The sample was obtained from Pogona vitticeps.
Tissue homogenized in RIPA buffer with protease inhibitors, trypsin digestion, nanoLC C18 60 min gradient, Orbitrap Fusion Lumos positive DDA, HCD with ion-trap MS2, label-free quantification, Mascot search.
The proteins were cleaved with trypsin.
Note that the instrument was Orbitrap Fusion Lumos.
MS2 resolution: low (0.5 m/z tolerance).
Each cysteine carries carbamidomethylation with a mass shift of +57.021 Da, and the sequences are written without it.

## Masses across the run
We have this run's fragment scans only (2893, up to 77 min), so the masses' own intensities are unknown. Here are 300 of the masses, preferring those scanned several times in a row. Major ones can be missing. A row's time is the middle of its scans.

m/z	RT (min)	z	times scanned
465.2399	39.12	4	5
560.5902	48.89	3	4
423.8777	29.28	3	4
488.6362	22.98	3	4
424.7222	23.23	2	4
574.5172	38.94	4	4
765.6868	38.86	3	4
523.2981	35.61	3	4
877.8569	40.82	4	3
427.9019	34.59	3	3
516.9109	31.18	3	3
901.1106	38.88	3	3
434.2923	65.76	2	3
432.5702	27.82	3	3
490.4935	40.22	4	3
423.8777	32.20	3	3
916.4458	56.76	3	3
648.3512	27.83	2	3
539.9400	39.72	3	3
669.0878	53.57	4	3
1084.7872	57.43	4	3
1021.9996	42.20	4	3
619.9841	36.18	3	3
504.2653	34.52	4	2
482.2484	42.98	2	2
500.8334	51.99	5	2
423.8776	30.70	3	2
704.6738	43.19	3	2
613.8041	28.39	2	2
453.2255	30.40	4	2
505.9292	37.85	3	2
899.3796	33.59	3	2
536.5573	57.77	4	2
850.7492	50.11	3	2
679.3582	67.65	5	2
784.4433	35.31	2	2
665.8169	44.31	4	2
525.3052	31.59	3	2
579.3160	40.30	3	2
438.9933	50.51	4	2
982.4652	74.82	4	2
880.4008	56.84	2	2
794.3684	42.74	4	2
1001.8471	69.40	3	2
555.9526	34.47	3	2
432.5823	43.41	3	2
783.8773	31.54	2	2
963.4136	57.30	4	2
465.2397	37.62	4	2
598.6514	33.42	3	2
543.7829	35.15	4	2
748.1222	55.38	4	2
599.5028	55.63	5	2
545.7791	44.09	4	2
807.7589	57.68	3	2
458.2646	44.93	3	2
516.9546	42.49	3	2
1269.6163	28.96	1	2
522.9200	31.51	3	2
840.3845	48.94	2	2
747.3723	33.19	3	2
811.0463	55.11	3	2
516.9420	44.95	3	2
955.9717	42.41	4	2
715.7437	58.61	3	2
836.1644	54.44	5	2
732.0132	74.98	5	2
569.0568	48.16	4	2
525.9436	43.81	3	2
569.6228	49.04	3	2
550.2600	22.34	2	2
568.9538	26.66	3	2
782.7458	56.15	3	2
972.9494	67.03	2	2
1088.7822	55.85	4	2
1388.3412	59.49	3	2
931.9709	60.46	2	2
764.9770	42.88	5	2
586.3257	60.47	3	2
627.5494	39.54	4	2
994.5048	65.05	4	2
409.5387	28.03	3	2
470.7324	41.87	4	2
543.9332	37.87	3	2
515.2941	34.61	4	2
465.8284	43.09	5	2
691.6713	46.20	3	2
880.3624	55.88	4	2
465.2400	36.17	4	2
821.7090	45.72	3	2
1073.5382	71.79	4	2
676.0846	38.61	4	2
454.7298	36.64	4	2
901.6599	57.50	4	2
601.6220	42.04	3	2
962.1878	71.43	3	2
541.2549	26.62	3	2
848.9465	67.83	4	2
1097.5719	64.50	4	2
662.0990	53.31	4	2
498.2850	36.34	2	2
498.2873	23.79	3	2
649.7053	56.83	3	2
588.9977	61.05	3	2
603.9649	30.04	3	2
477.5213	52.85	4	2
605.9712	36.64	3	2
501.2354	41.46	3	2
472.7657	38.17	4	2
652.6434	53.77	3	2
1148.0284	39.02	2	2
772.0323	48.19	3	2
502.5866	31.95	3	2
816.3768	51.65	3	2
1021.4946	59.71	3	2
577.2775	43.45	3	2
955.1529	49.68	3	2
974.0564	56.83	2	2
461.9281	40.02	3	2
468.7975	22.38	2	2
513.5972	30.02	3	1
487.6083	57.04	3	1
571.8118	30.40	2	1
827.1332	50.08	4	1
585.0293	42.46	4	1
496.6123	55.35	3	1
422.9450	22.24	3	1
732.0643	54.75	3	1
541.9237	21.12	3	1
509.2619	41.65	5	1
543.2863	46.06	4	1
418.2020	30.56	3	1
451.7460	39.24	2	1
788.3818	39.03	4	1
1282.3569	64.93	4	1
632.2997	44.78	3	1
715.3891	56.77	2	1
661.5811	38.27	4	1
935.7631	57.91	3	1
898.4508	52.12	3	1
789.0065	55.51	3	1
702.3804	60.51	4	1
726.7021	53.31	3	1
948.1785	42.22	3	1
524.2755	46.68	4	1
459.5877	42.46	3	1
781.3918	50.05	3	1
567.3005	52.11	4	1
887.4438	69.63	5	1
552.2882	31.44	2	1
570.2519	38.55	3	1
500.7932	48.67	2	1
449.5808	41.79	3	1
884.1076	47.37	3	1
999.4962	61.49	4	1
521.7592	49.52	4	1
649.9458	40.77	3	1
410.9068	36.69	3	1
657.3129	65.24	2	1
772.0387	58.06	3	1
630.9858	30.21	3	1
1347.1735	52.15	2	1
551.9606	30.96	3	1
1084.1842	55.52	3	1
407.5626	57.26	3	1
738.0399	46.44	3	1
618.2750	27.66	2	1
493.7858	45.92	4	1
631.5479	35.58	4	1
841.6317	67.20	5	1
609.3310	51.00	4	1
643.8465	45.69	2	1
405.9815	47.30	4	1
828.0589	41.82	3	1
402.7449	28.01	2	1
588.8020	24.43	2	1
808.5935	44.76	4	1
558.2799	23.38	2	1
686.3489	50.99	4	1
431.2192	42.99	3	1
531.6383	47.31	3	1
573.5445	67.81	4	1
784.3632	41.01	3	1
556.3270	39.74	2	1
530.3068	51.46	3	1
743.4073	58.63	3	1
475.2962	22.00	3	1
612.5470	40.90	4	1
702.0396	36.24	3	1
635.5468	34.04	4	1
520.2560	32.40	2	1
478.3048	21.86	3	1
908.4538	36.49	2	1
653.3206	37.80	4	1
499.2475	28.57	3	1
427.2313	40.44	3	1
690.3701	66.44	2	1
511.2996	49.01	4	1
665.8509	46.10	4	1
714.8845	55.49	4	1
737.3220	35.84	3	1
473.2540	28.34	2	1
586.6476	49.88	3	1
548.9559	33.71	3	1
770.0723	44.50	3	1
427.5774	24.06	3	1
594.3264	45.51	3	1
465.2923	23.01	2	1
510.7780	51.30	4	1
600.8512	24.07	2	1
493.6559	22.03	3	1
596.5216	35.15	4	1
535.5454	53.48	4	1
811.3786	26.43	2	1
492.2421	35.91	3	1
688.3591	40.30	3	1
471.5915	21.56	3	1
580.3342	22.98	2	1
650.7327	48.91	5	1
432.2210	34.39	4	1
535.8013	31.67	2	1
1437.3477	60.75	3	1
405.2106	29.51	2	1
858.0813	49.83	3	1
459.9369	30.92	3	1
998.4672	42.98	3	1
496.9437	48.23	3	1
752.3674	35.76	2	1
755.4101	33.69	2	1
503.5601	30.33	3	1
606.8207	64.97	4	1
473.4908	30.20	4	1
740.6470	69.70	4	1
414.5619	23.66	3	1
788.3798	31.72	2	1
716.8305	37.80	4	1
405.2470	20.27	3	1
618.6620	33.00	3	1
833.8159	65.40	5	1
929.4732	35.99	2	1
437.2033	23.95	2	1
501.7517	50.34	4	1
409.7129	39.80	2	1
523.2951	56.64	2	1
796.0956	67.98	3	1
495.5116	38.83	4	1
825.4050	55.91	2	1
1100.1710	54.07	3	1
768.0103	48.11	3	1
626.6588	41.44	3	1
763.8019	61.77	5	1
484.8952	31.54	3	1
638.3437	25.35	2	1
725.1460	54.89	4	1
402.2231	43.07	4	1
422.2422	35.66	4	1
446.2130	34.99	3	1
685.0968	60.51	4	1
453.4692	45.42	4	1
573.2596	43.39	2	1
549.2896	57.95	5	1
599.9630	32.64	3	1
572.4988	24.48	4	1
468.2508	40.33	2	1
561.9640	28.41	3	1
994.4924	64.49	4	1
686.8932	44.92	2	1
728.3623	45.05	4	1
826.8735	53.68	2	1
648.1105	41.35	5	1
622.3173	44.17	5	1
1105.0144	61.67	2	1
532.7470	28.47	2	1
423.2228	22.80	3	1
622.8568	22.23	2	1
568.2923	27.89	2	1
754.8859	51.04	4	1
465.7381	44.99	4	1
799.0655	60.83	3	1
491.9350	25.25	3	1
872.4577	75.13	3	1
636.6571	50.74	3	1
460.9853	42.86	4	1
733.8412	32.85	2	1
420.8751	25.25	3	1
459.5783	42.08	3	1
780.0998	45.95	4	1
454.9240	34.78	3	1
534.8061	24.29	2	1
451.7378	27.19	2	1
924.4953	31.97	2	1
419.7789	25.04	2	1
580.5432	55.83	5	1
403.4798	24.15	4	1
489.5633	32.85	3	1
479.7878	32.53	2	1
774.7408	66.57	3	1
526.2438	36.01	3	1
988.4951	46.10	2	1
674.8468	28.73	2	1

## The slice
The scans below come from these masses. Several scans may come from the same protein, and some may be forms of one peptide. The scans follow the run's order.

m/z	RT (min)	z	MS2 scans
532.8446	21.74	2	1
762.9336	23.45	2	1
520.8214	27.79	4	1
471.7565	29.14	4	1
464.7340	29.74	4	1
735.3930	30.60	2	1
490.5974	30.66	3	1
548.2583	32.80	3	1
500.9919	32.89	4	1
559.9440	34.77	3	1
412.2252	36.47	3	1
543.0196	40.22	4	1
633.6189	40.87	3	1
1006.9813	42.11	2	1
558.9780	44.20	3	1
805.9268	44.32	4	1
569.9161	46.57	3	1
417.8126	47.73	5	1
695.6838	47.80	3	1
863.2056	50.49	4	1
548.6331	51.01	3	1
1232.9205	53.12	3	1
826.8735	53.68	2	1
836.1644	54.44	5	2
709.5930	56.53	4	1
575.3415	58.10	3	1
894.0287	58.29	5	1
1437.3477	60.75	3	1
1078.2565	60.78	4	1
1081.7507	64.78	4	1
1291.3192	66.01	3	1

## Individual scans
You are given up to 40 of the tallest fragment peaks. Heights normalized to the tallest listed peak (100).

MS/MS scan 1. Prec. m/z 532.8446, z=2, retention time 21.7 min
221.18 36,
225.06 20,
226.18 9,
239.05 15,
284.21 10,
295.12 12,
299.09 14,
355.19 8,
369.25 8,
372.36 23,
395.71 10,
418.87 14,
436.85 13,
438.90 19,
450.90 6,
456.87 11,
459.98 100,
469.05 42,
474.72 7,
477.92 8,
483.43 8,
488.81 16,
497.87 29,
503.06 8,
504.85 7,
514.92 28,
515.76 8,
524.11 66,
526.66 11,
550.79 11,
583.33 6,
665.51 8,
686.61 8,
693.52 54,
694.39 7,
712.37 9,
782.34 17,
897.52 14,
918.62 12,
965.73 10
Proposed peptides:
- VSAKPLPPKK: very weak, 30%
- another sequence or form: moderate, 70%
Source protein: ribonuclease H (TTC31, A0ABM5GL83), if the peptide is right
Assignments:
mz,ion
355.19,y3-NH3
369.25,b4-NH3
372.36,y3
450.90,b9-H2O^2
459.98,b9^2
524.11,p-H2O^2
665.51,a7
693.52,b7
694.39,b7 13C
918.62,b9
965.73,y9

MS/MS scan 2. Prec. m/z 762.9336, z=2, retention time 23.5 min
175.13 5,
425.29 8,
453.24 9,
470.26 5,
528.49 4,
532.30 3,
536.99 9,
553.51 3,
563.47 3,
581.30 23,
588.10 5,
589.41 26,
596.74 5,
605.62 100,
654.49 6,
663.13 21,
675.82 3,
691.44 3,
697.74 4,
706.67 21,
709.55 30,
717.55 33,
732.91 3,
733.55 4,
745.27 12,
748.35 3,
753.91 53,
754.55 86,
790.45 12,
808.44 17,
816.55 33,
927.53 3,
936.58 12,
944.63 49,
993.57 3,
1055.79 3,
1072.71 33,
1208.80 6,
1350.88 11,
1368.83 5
Proposed peptides: no reliable match

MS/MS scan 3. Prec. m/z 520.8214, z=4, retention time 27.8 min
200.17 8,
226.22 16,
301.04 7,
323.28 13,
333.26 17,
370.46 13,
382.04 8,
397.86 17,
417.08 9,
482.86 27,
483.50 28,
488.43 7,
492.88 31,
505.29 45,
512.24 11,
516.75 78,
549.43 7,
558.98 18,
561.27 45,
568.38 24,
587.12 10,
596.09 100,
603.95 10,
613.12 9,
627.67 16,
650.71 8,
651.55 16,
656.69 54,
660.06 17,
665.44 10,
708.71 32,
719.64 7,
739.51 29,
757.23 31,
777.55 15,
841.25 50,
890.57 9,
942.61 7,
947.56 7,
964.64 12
Proposed peptides:
- LSAKPAPPKPEPKPKKAAPK: very strong, 99%
Source protein: Non-histone chromosomal protein HMG-17 (HMGN2, A0A6J0UTG7)
Assignments:
mz,ion
226.22,y2-H2O
333.26,b7^2
370.46,y7^2
397.86,y11^3
482.86,y9^2
505.29,y14^3
558.98,b11^2
561.27,y16^3
568.38,b6
587.12,y11-H2O^2
596.09,y11^2
603.95,y17^3
613.12,b18^3
627.67,y18^3
656.69,y19^3
660.06,y12^2
665.44,b7
708.71,y13^2
739.51,y7
757.23,y14^2
841.25,y16^2
890.57,b9
947.56,y9-NH3
964.64,y9

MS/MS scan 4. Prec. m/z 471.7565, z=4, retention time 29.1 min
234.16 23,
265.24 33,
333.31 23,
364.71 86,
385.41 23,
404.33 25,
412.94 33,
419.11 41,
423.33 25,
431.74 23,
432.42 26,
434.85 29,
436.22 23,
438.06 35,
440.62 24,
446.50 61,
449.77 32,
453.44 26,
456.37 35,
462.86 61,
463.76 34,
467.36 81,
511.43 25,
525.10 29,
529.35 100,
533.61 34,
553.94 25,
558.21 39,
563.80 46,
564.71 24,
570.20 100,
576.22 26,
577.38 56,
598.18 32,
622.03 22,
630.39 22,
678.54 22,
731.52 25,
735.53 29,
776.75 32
Proposed peptides:
- SAQKSGMKPTHTTPVVSK: very strong, 99%
Source protein: Caldesmon isoform X1 (CALD1, A0A6J0V6C4)
Assignments:
mz,ion
234.16,y2
333.31,y3
385.41,b11^3
419.11,b12^3
432.42,y4
434.85,y8^2
467.36,p-H2O^4
529.35,y5
533.61,y15^3 or y10^2
576.22,y16^3
577.38,b11^2
598.18,y11^2
630.39,y6
678.54,b13^2
731.52,y7
735.53,y14^2
776.75,b15^2

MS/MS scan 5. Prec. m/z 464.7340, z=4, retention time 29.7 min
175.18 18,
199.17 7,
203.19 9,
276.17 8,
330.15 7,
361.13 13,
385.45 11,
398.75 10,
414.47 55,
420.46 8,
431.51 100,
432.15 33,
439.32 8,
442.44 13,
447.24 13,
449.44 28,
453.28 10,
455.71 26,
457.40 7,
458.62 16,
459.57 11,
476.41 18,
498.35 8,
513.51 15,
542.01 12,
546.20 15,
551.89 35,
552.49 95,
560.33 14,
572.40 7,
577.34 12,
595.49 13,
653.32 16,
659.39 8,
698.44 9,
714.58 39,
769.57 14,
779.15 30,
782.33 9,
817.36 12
Proposed peptides:
- TTPESEEAKSHVEAGKR: very strong, 99%
Source protein: Caldesmon isoform X1 (CALD1, A0A6J0V6C4)
Assignments:
mz,ion
175.18,y1
203.19,b2
330.15,y6^2
398.75,y7^2 or y11-H2O^3
414.47,b8-H2O^2
431.51,y4
442.44,y8^2
498.35,b5-H2O
542.01,y10^2
551.89,y15^3
560.33,y5
659.39,y6
714.58,y13^2
779.15,y14^2

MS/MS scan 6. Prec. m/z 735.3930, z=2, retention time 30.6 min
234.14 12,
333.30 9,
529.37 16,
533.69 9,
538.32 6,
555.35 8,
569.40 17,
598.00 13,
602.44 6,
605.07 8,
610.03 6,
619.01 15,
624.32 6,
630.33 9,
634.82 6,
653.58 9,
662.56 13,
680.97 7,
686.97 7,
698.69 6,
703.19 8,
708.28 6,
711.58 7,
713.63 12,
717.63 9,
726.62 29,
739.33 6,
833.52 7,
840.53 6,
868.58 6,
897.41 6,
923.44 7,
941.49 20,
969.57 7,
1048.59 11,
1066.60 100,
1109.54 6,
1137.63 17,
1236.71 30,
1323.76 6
Compared with scan 4, the neutral mass is about 414.23 Da lighter. Recurring here: that scan's y2, y3, y5, y6 and y11^2. Shifted by that mass, divided by the ion's charge: scan 4's b15^2 to 569.40 (b11^2 here).
Proposed peptides:
- SGMKPTHTTPVVSK: very strong, 99%
Source protein: Caldesmon isoform X1 (CALD1, A0A6J0V6C4)
Assignments:
mz,ion
234.14,y2
333.30,y3
529.37,y5
533.69,y10^2
569.40,b11^2
598.00,y11^2
602.44,b6
619.01,b12^2
630.33,y6
662.56,b13^2
726.62,p-H2O^2
739.33,b7
840.53,b8
868.58,y8
923.44,b9-H2O
941.49,b9
969.57,y9
1048.59,y10-H2O
1066.60,y10
1109.54,a11
1137.63,b11
1236.71,b12
1323.76,b13

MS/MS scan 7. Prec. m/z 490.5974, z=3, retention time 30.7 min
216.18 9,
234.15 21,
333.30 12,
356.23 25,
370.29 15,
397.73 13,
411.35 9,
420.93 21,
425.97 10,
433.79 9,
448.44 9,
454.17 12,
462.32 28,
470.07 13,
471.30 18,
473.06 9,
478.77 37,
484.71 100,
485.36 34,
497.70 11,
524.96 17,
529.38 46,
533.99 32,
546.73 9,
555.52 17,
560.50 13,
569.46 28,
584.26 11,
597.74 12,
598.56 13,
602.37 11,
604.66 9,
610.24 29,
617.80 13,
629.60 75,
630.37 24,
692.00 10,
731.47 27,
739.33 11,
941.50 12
Same neutral mass as scan 6, at another charge and at about the same time. Shared peaks include that scan's b9, b11^2, y2, y3, y5, y6, y10^2 and y11^2.
Proposed peptides:
- SGMKPTHTTPVVSK: very strong, 99%
Source protein: Caldesmon isoform X1 (CALD1, A0A6J0V6C4)
Assignments:
mz,ion
216.18,y2-H2O
234.15,y2
333.30,y3
370.29,b7^2
420.93,b8^2
425.97,y8-H2O^2
471.30,b9^2
484.71,p-H2O^3
485.36,y9^2
524.96,y10-H2O^2
529.38,y5
533.99,y10^2
560.50,b11-H2O^2
569.46,b11^2
584.26,b6-H2O
597.74,y11^2
602.37,b6
630.37,y6
692.00,y13^2
731.47,y7
739.33,b7
941.50,b9

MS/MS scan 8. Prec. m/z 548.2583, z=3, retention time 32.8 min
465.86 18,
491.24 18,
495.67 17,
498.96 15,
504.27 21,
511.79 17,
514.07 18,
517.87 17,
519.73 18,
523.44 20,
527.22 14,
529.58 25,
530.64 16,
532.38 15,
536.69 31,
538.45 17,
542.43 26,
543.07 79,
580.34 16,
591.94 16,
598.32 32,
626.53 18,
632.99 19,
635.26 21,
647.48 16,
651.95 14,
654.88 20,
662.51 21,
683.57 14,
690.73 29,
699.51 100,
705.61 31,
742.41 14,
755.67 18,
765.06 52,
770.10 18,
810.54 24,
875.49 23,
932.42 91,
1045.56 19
Proposed peptides:
- NMKSHLGNVREQDD: very strong, 99%
Source protein: PEST proteolytic signal-containing nuclear protein (PCNP, A0A6J0T0Q1)
Assignments:
mz,ion
491.24,b9^2
523.44,y9^2
542.43,p-H2O^3
580.34,b5-H2O
591.94,y10^2
598.32,b5
635.26,y11^2
699.51,y12^2
755.67,b13^2
765.06,y13^2
875.49,y7
932.42,y8
1045.56,y9

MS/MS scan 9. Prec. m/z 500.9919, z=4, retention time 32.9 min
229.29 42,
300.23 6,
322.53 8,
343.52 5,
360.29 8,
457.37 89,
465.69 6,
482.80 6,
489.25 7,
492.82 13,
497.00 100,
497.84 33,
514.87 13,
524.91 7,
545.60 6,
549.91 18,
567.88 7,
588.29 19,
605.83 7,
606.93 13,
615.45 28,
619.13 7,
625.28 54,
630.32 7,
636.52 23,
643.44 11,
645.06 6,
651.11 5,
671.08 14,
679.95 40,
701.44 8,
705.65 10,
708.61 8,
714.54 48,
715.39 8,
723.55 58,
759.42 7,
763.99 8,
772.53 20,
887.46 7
Proposed peptides:
- KGDENRPDGEMESVPKGR: very strong, 99%
Source protein: Eukaryotic translation initiation factor 4B (EIF4B, A0A6J0SHE3)
Assignments:
mz,ion
229.29,y4^2
360.29,y3
457.37,y4
545.60,y10^2
549.91,b10^2
615.45,b11^2
625.28,y17^3
643.44,y6
671.08,b12-H2O^2
679.95,b12^2
714.54,b13-H2O^2
723.55,b13^2
763.99,b14-H2O^2
772.53,y7

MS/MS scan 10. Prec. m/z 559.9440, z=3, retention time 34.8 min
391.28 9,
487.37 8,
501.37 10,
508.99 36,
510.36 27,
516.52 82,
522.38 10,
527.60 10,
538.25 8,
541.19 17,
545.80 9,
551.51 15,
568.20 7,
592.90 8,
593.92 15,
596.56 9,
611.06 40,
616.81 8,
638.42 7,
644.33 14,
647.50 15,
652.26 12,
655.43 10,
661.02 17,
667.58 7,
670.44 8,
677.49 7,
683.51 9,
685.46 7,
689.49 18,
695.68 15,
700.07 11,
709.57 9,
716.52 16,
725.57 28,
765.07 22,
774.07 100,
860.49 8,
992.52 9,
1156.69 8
Proposed peptides:
- MPEEAQTEDKKPFK: very strong, 99%
Source protein: Caldesmon isoform X1 (CALD1, A0A6J0V6C4)
Assignments:
mz,ion
391.28,y3
487.37,b4
501.37,y4-H2O
516.52,b9^2 or y13^3
596.56,y10^2
644.33,b11^2
647.50,y5
661.02,y11^2
716.52,y12-H2O^2
725.57,y12^2
765.07,y13-H2O^2
774.07,y13^2
992.52,y8

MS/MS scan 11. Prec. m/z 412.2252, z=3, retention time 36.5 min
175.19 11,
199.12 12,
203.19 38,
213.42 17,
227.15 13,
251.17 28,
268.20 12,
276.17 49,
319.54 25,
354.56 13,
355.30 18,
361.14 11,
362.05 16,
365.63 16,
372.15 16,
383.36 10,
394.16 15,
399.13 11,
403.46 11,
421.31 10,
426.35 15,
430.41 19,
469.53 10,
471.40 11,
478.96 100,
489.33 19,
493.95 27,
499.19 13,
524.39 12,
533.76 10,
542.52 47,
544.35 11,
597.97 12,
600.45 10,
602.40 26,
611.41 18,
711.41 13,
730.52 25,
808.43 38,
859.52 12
Proposed peptides:
- FMPEKLKEGR: very strong, 99%
Source protein: Calponin (CNN1, A0ABM5FQM1)
Assignments:
mz,ion
175.19,y1
251.17,a2
354.56,b9^3
361.14,y3
430.41,y7^2
471.40,y4-H2O
478.96,y8^2
489.33,y4
544.35,y9^2
602.40,y5
730.52,y6
859.52,y7

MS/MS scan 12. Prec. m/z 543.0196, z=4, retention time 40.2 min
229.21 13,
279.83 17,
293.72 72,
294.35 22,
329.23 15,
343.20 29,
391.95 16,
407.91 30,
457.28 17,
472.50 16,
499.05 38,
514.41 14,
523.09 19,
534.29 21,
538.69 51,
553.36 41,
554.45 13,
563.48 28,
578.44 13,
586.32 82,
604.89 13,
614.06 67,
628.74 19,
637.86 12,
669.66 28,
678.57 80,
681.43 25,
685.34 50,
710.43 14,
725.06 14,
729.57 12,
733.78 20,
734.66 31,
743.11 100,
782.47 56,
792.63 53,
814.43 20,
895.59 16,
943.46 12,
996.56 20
Proposed peptides:
- RHYEVEETETITKSYQR: very strong, 99%
Source protein: Caldesmon isoform X1 (CALD1, A0A6J0V6C4)
Assignments:
mz,ion
229.21,b3^2
293.72,b4^2
391.95,y6^2 or b9^3
407.91,b6^2
457.28,b3
472.50,b7^2
499.05,y8^2
538.69,p-H2O^4
553.36,y4
554.45,y4 13C
563.48,y9^2
578.44,b9-H2O^2
586.32,b4
604.89,y10-H2O^2
614.06,y10^2
637.86,b10^2
678.57,y11^2
681.43,y5
685.34,b5
743.11,y12^2
782.47,y6
792.63,y13^2
814.43,b6
895.59,y7
943.46,b7
996.56,y8

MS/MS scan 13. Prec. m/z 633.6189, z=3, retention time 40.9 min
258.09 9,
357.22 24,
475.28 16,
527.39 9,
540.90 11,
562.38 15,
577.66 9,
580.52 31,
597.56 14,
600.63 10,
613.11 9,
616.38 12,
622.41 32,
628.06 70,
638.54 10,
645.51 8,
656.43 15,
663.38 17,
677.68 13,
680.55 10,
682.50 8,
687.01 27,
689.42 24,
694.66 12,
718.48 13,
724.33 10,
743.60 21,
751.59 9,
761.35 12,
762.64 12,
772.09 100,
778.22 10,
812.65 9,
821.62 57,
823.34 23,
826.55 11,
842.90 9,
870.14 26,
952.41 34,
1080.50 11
Proposed peptides:
- CPVGLEYKECTSPCAK: very strong, 99%
Source protein: von Willebrand factor (VWF, A0A6J0T5S2)
Assignments:
mz,ion
258.09,b2
357.22,b3
475.28,y4
527.39,b5
540.90,y9^2
562.38,y5
580.52,y15^3
622.41,y10^2
628.06,p-H2O^3
656.43,b6
663.38,y6
687.01,y11^2
743.60,y12^2
761.35,b13^2
772.09,y13^2
821.62,y14^2
823.34,y7
870.14,y15^2
952.41,y8
1080.50,y9

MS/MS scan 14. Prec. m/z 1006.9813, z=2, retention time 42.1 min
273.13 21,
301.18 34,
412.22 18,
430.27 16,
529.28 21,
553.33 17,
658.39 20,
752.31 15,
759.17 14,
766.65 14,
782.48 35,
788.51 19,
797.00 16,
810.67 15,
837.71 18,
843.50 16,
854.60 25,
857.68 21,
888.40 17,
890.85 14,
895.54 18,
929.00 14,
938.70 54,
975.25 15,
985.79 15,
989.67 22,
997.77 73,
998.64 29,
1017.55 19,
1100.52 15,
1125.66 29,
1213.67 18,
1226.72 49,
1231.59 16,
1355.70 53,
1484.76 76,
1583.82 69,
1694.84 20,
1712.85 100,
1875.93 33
Compared with scan 12, the neutral mass is about 156.10 Da lighter. Recurring here: that scan's y4, y6 and y7. Moved by the same mass: scan 12's b3 to 301.18 (b2 here), b4 to 430.27 (b3 here), b5 to 529.28 (b4 here), b6 to 658.39 (b5 here).
Proposed peptides:
- HYEVEETETITKSYQR: very strong, 99%
Source protein: Caldesmon isoform X1 (CALD1, A0A6J0V6C4)
Assignments:
mz,ion
273.13,a2
301.18,b2
412.22,b3-H2O
430.27,b3
529.28,b4
553.33,y4
658.39,b5
782.48,y6
888.40,b7
895.54,y7
938.70,y15^2
997.77,p-H2O^2
1017.55,b8
1100.52,b9-H2O
1125.66,y9
1213.67,b10-H2O
1226.72,y10
1231.59,b10
1355.70,y11
1484.76,y12
1583.82,y13
1694.84,y14-H2O
1712.85,y14
1875.93,y15

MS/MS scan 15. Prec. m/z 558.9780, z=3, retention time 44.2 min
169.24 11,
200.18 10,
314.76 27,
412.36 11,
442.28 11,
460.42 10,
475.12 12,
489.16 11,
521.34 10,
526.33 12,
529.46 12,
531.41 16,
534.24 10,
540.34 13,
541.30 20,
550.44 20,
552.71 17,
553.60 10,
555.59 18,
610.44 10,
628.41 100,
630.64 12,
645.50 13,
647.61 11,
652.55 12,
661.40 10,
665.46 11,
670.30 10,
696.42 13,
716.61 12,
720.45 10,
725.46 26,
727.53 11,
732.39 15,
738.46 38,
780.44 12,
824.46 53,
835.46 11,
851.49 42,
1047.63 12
Proposed peptides:
- APKPAASDLPVPAEGVR: very strong, 99%
Source protein: Caldesmon isoform X1 (CALD1, A0A6J0V6C4)
Assignments:
mz,ion
169.24,b2
314.76,y6^2
442.28,y4-H2O
460.42,y4 or y9-H2O^2
475.12,b10^2
531.41,y5
610.44,y6-H2O
628.41,y6
720.45,b8-H2O
727.53,y7
738.46,b8
824.46,y8
851.49,b9
1047.63,b11

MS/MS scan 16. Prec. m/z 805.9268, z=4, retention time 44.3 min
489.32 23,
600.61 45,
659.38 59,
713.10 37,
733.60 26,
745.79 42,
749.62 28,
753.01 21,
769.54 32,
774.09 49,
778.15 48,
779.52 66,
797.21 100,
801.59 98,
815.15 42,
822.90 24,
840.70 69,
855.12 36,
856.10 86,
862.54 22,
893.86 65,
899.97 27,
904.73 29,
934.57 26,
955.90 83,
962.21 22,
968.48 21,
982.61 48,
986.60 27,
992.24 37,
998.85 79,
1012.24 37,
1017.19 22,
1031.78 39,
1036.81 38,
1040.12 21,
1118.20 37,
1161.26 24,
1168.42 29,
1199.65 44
Proposed peptides:
- INEWLTKTPENSKSPAPKPSDLKPGDVSGK: strong, 90%
Source protein: Caldesmon isoform X1 (CALD1, A0A6J0V6C4)
Assignments:
mz,ion
659.38,y7
713.10,y14^2
745.79,y22^3
779.52,y23^3
797.21,y16^2
801.59,p-H2O^4
815.15,b14^2
840.70,y17^2
856.10,y25^3
893.86,y26^3
904.73,y18^2
955.90,y27^3
968.48,b8-H2O
986.60,b8
998.85,y28^3
1036.81,y29^3
1118.20,y22^2
1161.26,b21^2
1168.42,y23^2
1199.65,y12

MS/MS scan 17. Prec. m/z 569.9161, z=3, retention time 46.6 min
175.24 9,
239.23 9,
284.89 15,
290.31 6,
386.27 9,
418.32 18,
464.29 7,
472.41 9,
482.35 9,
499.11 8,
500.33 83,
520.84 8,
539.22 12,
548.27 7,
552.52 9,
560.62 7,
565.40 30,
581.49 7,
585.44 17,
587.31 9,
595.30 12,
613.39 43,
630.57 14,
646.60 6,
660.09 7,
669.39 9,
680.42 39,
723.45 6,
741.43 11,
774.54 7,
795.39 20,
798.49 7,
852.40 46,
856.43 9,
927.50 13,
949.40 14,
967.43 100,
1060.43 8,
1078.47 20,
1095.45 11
Proposed peptides:
- HTFNIQDGDDFQDR: very strong, 99%
Source protein: Thioredoxin, mitochondrial isoform X1 (TXN2, A0ABM5GEU5)
Assignments:
mz,ion
175.24,y1
239.23,b2
290.31,y2
386.27,b3
418.32,y3
472.41,a4
482.35,b4-H2O
500.33,b4
565.40,y4
585.44,a5
595.30,b5-H2O
613.39,b5
680.42,y5
723.45,b6-H2O
741.43,b6
795.39,y6
852.40,y7
856.43,b7
949.40,y8-H2O
967.43,y8
1078.47,y9-NH3
1095.45,y9

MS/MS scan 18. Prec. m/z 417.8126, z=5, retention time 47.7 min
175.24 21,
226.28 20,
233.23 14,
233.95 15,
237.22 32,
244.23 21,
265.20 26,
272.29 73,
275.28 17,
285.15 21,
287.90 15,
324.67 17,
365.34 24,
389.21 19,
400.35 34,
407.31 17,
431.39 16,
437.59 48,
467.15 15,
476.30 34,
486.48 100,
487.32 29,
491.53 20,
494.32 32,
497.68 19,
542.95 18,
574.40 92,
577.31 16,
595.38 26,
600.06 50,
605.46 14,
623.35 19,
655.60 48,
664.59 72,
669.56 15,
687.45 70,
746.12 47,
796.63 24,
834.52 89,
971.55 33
Proposed peptides:
- SDKYTYENLHFLSSKPR: very strong, 99%
Source protein: Myozenin-2 (MYOZ2, A0A6J0STT9)
Assignments:
mz,ion
175.24,y1
244.23,y4^2
272.29,y2
287.90,y5^2
324.67,y8^3
400.35,y3
467.15,b11^3
476.30,b4-H2O
486.48,y8^2
487.32,y4
494.32,b4
497.68,y12^3
542.95,y9^2
574.40,y5
577.31,b5-H2O
595.38,b5
600.06,y10^2
605.46,b15^3
664.59,y11^2
669.56,y6-H2O
687.45,y6
746.12,y12^2
796.63,y13^2
834.52,y7
971.55,y8

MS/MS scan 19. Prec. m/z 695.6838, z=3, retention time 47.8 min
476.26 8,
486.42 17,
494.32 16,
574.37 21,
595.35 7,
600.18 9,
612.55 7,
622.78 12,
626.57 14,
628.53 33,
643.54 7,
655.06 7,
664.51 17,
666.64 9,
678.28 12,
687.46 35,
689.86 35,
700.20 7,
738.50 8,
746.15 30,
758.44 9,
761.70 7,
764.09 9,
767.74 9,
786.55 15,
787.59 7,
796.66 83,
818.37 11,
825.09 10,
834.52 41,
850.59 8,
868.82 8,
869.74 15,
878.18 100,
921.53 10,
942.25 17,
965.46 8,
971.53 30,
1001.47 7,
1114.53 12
The same neutral mass as scan 18, in a different charge state and at about the same time. Recurring here: scan 18's y6, y7, y8, y8^2, y10^2, y11^2, y12^2 and y13^2.
Proposed peptides:
- SDKYTYENLHFLSSKPR: very strong, 99%
Source protein: Myozenin-2 (MYOZ2, A0A6J0STT9)
Assignments:
mz,ion
476.26,b4-H2O
486.42,y8^2
494.32,b4
574.37,y5
595.35,b5
600.18,y10^2
626.57,b10^2
628.53,y15^3
664.51,y11^2
687.46,y6
689.86,p-H2O^3
700.20,b11^2
746.15,y12^2
758.44,b6
796.66,y13^2
834.52,y7
878.18,y14^2
942.25,y15^2
971.53,y8
1001.47,b8
1114.53,b9

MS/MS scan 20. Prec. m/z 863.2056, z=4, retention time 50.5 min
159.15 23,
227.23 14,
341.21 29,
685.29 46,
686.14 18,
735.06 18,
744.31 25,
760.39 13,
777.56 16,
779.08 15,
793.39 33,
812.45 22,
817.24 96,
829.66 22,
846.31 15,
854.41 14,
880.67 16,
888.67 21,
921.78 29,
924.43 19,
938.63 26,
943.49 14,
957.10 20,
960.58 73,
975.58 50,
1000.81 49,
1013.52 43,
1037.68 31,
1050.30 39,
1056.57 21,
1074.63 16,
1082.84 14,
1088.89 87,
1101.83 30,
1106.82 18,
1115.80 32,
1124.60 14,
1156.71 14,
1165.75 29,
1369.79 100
Proposed peptides:
- SVPENPENGADKLVSANATSVPAIKPTGPQYAVK: strong, 90%
Source protein: PDZ and LIM domain protein 5 isoform X1 (PDLIM5, A0ABM5GK33)
Assignments:
mz,ion
159.15,a2 or y3^2
685.29,y13^2
735.06,y14^2
744.31,y7-H2O
888.67,b18-H2O^2
921.78,y18^2
924.43,b9
943.49,y9-NH3
957.10,y19^2
960.58,y9
975.58,y29^3
1000.81,y20^2
1013.52,y30^3
1050.30,y21^2
1056.57,y31^3
1088.89,y10 or y32^3
1106.82,y22^2
1369.79,y13

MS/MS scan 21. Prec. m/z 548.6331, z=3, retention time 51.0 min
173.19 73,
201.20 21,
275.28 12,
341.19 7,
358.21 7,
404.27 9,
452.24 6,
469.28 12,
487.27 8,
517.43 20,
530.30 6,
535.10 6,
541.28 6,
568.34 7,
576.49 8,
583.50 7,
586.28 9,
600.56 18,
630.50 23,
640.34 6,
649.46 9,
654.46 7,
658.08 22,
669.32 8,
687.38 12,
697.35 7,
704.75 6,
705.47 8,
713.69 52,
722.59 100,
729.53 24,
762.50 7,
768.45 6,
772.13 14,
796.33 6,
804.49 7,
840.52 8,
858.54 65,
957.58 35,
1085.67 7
Proposed peptides:
- TVEDNQVEVILEKK: very strong, 99%
Source protein: Caldesmon isoform X1 (CALD1, A0A6J0V6C4)
Assignments:
mz,ion
173.19,a2
201.20,b2
275.28,y2
404.27,y3
517.43,y4
541.28,b5-H2O
600.56,y10^2
630.50,y5
658.08,y11^2
669.32,b6-H2O
687.38,b6
713.69,y12-H2O^2
722.59,y12^2
729.53,y6
768.45,b7-H2O
772.13,y13^2
858.54,y7
957.58,y8
1085.67,y9

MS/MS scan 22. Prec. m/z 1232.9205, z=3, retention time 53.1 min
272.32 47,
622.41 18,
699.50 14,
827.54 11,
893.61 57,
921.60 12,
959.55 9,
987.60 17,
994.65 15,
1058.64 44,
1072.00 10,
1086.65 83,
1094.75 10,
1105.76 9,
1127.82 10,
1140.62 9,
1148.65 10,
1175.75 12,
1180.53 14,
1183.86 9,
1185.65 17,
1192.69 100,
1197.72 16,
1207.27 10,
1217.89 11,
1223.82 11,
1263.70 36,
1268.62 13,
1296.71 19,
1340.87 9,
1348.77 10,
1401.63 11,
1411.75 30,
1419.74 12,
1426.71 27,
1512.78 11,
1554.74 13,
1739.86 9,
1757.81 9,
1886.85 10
Proposed peptides:
- NRSEVIQCVPLDTGGMEAGQQYAPTTPPNTPDPR: very strong, 99%
Source protein: Myozenin-2 (MYOZ2, A0A6J0STT9)
Assignments:
mz,ion
272.32,y2
699.50,b6 or y6
827.54,b7
893.61,y8
959.55,a8
987.60,b8
994.65,y9
1058.64,a9
1072.00,b20^2
1086.65,b9
1175.75,y11-NH3
1192.69,y11
1217.89,b22^2
1263.70,y12
1296.71,b11
1411.75,b12
1426.71,y13
1512.78,b13
1554.74,y14
1739.86,y16
1757.81,b16
1886.85,b17

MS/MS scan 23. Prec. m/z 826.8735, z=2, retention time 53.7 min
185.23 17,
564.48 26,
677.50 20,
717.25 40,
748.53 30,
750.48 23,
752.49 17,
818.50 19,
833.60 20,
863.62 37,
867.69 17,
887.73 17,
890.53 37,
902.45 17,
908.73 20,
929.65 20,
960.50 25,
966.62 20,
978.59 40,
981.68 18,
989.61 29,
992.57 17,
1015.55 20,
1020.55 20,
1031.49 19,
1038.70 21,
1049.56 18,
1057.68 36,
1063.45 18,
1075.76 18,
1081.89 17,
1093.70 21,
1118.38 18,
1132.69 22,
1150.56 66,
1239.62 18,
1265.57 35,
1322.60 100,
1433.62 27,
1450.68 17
Proposed peptides:
- TTQGDGDDDALFLER: very strong, 99%
Source protein: Caldesmon isoform X1 (CALD1, A0A6J0V6C4)
Assignments:
mz,ion
185.23,b2-H2O
564.48,y4
677.50,y5
748.53,y6
863.62,y7
960.50,y8-H2O
978.59,y8
1093.70,y9
1132.69,y10-H2O
1150.56,y10
1265.57,y11
1322.60,y12
1433.62,y13-NH3
1450.68,y13

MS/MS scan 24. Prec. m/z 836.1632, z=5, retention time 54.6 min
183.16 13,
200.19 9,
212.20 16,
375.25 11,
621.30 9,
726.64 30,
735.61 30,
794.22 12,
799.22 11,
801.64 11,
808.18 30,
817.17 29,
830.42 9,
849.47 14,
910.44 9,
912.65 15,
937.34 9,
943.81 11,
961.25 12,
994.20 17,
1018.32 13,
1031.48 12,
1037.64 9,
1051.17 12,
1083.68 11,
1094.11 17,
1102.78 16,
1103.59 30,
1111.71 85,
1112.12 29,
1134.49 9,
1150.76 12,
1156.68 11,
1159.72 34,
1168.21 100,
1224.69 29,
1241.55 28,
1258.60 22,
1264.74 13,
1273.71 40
Proposed peptides:
- QVYDSKYCLTPNYPIIGEDEDQYNHSHHNFYNSE: strong, 90%
Source protein: Calponin (CNN1, A0ABM5FQM1)
Assignments:
mz,ion
200.19,a2
735.61,b12^2
817.17,b13^2 or y20^3
910.44,y7
1018.32,y16^2
1111.71,y18^2
1134.49,y9
1168.21,y19^2
1224.69,y20^2 or y30^3
1241.55,b10-NH3
1258.60,b10

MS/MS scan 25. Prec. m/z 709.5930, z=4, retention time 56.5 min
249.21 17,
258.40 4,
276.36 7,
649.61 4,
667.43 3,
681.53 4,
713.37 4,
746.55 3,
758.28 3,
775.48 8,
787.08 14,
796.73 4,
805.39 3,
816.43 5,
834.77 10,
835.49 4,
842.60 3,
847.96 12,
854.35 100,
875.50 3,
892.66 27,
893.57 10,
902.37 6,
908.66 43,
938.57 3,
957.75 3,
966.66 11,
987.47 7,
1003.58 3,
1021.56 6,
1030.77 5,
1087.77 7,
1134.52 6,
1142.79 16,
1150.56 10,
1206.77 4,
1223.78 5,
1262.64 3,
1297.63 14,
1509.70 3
Proposed peptides: not identified

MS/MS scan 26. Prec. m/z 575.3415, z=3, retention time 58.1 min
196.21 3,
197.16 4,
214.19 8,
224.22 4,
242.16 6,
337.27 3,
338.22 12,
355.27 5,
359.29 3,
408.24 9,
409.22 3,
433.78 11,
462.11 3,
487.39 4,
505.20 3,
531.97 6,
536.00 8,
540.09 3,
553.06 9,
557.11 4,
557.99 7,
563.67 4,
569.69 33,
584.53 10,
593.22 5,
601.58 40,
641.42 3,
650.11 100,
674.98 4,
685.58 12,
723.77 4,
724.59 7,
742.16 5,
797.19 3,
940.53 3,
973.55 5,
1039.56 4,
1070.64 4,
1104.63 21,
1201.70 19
Proposed peptides:
- QLLAPPPLYRSEVKL: very strong, 99%
Source protein: Heat shock protein beta-7-like (LOC110089830, A0A6J0V9B7)
Assignments:
mz,ion
214.19,a2
224.22,b2-H2O
337.27,b3-H2O
338.22,b3-NH3
355.27,b3
408.24,b4-H2O
433.78,y11^3
553.06,y9^2
569.69,p-H2O^3
601.58,y10^2
650.11,y11^2
685.58,y12^2
742.16,y13^2
797.19,b14^2
1104.63,y9
1201.70,y10

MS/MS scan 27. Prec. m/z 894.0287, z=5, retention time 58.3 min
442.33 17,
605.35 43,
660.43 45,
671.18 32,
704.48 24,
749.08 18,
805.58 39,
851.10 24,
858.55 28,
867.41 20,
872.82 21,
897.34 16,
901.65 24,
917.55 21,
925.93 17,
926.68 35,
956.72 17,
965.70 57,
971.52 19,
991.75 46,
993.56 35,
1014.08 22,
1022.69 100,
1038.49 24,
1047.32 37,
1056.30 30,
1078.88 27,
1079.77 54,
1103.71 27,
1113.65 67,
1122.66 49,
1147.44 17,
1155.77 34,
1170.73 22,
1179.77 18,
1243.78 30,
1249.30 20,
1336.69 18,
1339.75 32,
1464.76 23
Proposed peptides:
- RQIFDPTLGMEHCDTQNISLQMGSNKGASQQGMTVYGLPR: very strong, 99%
Source protein: Calponin (CNN1, A0ABM5FQM1)
Assignments:
mz,ion
442.33,y4
605.35,y5
660.43,b5
704.48,y6
805.58,y7
851.10,b14^2
858.55,b7
872.82,b22^3
901.65,b15^2
925.93,y18^2
965.70,b16^2
971.52,b8
991.75,y19^2
993.56,y9
1022.69,b17^2
1122.66,b19^2
1155.77,y22^2
1336.69,y12
1464.76,y14

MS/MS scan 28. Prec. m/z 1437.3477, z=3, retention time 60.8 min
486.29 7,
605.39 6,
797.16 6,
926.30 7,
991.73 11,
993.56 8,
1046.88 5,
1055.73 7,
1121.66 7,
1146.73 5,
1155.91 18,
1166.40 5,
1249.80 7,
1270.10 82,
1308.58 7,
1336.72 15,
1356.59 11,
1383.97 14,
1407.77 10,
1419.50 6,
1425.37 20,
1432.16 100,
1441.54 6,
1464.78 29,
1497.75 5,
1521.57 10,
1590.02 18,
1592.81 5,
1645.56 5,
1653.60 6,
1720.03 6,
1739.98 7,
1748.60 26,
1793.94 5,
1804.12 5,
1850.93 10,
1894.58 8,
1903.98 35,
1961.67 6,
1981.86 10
Relative to scan 27, the neutral mass is about 156.09 Da lighter. Recurring here: scan 27's y5, y9, y12, y14, y18^2, y19^2 and y22^2.
Proposed peptides:
- QIFDPTLGMEHCDTQNISLQMGSNKGASQQGMTVYGLPR: very strong, 99%
Source protein: Calponin (CNN1, A0ABM5FQM1)
Assignments:
mz,ion
486.29,b4-H2O
605.39,y5
797.16,y15^2
926.30,y18^2
991.73,y19^2
993.56,y9
1055.73,y20^2
1121.66,y10
1146.73,y22-H2O^2
1155.91,y22^2
1249.80,y11
1336.72,y12
1383.97,y26^2
1407.77,y13
1441.54,y27^2
1464.78,y14
1521.57,y28^2
1590.02,y29^2
1592.81,y15
1720.03,y31^2
1748.60,y32^2
1793.94,y17
1804.12,b33^2
1850.93,y18
1903.98,y35^2
1961.67,y36^2
1981.86,y19

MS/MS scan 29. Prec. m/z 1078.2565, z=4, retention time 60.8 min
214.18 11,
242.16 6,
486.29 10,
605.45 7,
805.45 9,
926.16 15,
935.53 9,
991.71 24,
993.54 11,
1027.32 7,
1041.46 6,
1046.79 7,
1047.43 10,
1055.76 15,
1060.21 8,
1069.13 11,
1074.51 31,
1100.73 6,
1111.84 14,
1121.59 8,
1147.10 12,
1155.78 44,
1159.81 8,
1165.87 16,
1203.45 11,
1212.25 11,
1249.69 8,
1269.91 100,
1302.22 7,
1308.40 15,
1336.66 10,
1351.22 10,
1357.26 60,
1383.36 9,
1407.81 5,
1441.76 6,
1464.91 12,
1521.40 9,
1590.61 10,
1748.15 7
Same neutral mass as scan 28, at another charge and at about the same time. Recurring here: scan 28's y13, y14, y18^2, y19^2, y20^2, y22^2, y28^2 and y32^2.
Proposed peptides:
- QIFDPTLGMEHCDTQNISLQMGSNKGASQQGMTVYGLPR: very strong, 99%
Source protein: Calponin (CNN1, A0ABM5FQM1)
Assignments:
mz,ion
214.18,a2
242.16,b2
486.29,b4-H2O
605.45,y5
805.45,y7
926.16,y18^2
935.53,b16-H2O^2
991.71,y19^2
993.54,y9
1046.79,y20-H2O^2
1055.76,y20^2
1060.21,y29^3
1111.84,y21^2
1121.59,y10
1155.78,y22^2
1165.87,y32^3
1212.25,y23^2
1249.69,y11
1269.91,y35^3
1308.40,y36^3
1336.66,y12
1357.26,y37^3
1407.81,y13
1464.91,y14
1521.40,y28^2
1748.15,y32^2

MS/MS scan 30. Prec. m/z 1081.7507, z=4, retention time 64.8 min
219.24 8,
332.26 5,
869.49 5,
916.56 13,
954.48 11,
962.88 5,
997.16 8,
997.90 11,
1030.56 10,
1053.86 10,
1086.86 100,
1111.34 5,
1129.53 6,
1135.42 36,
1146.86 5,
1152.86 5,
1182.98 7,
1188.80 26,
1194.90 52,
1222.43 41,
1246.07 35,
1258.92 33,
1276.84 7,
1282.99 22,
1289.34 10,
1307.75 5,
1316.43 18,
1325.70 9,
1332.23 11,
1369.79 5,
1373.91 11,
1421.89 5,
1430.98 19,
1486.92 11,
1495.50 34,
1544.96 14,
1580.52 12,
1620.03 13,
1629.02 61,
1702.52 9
Proposed peptides:
- SMLEQATCFPAVENDDKPANLSPTLREFMDNEQLCPR: very strong, 99%
Source protein: Alpha-fetoprotein-like (LOC110089944, A0A6J0VBV7)
Assignments:
mz,ion
219.24,b2
332.26,b3
916.56,y7
954.48,y24^3
962.88,b26^3
997.16,y16^2 or y25^3
1030.56,y26^3
1053.86,y17^2 or y27^3
1135.42,y29^3
1188.80,y30^3
1194.90,y20^2
1222.43,y31^3
1246.07,y32^3
1258.92,y21^2 or b23^2
1282.99,y33-H2O^3 or y33-NH3^3
1316.43,y22^2
1325.70,y34-H2O^3
1373.91,y23^2
1421.89,y24-H2O^2
1430.98,y24^2
1495.50,y25^2
1544.96,y26^2
1580.52,y27^2
1620.03,y28-H2O^2
1629.02,y28^2
1702.52,y29^2

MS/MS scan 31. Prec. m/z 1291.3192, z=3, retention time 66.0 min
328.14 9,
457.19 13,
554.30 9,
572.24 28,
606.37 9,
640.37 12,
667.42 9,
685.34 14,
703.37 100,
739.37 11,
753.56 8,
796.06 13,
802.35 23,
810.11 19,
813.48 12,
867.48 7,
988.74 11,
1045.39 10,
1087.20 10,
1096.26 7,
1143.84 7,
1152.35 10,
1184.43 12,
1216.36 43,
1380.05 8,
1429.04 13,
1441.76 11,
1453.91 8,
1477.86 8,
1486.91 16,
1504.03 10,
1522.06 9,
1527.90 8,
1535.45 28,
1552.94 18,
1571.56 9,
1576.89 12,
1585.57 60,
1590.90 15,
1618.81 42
Proposed peptides:
- SFNRTPKGWTSENIPIM(+15.99)ITIQPTEVNVVPETEDL: strong, 90%
Source protein: Myozenin-2 (MYOZ2, A0A6J0STT9)
Assignments:
mz,ion
606.37,y5 or b5
685.34,b6-H2O or y6-H2O
703.37,y6 or b6
753.56,b13^2
802.35,y7
810.11,b14^2
813.48,b7-H2O
988.74,b17^2
1045.39,b18^2
1143.84,b20-NH3^2
1152.35,b20^2
1216.36,b21^2
1380.05,b24^2
1429.04,b25^2
1441.76,y13
1585.57,b28^2 or y28^2
1590.90,a14
1618.81,b14

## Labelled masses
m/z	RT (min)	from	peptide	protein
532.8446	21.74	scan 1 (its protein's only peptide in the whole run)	VSAKPLPPKK (only a guess)	TTC31, if the peptide is right (rests on one peptide)
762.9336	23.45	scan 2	unassigned	-
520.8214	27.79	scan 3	LSAKPAPPKPEPKPKKAAPK	HMGN2
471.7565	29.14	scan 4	SAQKSGMKPTHTTPVVSK	CALD1
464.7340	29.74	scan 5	TTPESEEAKSHVEAGKR	CALD1
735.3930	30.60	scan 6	SGMKPTHTTPVVSK	CALD1
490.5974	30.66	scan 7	SGMKPTHTTPVVSK	CALD1
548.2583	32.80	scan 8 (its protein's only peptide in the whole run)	NMKSHLGNVREQDD	PCNP (rests on one peptide)
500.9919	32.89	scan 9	KGDENRPDGEMESVPKGR	EIF4B
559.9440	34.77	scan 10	MPEEAQTEDKKPFK	CALD1
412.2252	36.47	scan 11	FMPEKLKEGR	CNN1
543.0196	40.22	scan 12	RHYEVEETETITKSYQR	CALD1
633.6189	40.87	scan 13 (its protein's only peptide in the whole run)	CPVGLEYKECTSPCAK	VWF (rests on one peptide)
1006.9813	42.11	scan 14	HYEVEETETITKSYQR	CALD1
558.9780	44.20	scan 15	APKPAASDLPVPAEGVR	CALD1
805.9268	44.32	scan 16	INEWLTKTPENSKSPAPKPSDLKPGDVSGK	CALD1
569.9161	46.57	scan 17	HTFNIQDGDDFQDR	TXN2
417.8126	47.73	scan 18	SDKYTYENLHFLSSKPR	MYOZ2
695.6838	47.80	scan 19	SDKYTYENLHFLSSKPR	MYOZ2
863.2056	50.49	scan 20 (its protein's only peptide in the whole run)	SVPENPENGADKLVSANATSVPAIKPTGPQYAVK	PDLIM5 (rests on one peptide)
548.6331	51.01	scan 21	TVEDNQVEVILEKK	CALD1
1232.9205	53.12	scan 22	NRSEVIQCVPLDTGGMEAGQQYAPTTPPNTPDPR	MYOZ2
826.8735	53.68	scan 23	TTQGDGDDDALFLER	CALD1
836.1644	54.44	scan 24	QVYDSKYCLTPNYPIIGEDEDQYNHSHHNFYNSE	CNN1
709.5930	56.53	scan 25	unassigned	-
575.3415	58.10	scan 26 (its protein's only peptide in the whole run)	QLLAPPPLYRSEVKL	Heat shock protein beta-7-like (A0A6J0V9B7) (rests on one peptide)
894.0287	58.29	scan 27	RQIFDPTLGMEHCDTQNISLQMGSNKGASQQGMTVYGLPR	CNN1
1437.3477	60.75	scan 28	QIFDPTLGMEHCDTQNISLQMGSNKGASQQGMTVYGLPR	CNN1
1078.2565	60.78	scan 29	QIFDPTLGMEHCDTQNISLQMGSNKGASQQGMTVYGLPR	CNN1
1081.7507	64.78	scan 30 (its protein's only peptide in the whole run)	SMLEQATCFPAVENDDKPANLSPTLREFMDNEQLCPR	Alpha-fetoprotein-like (A0A6J0VBV7) (rests on one peptide)
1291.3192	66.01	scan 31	SFNRTPKGWTSENIPIM(+15.99)ITIQPTEVNVVPETEDL	MYOZ2

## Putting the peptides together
- Scans 4, 5, 6, 7, 10, 12, 14, 15, 16, 21 and 23: 10 peptides of Caldesmon isoform X1 (CALD1, A0A6J0V6C4). These scans cover residues 86-100, 159-175, 204-217, 577-593, 680-693, 714-731, 751-767 and 803-832 of its 869 residues.
- Scans 11, 24, 27, 28 and 29: 4 peptides of Calponin (CNN1, A0ABM5FQM1). These scans cover residues 152-161 and 226-299 of its 299 residues.
- Scans 18, 19, 22 and 31: 3 peptides of Myozenin-2 (MYOZ2, A0A6J0STT9). These scans cover residues 68-118 and 234-267 of its 267 residues.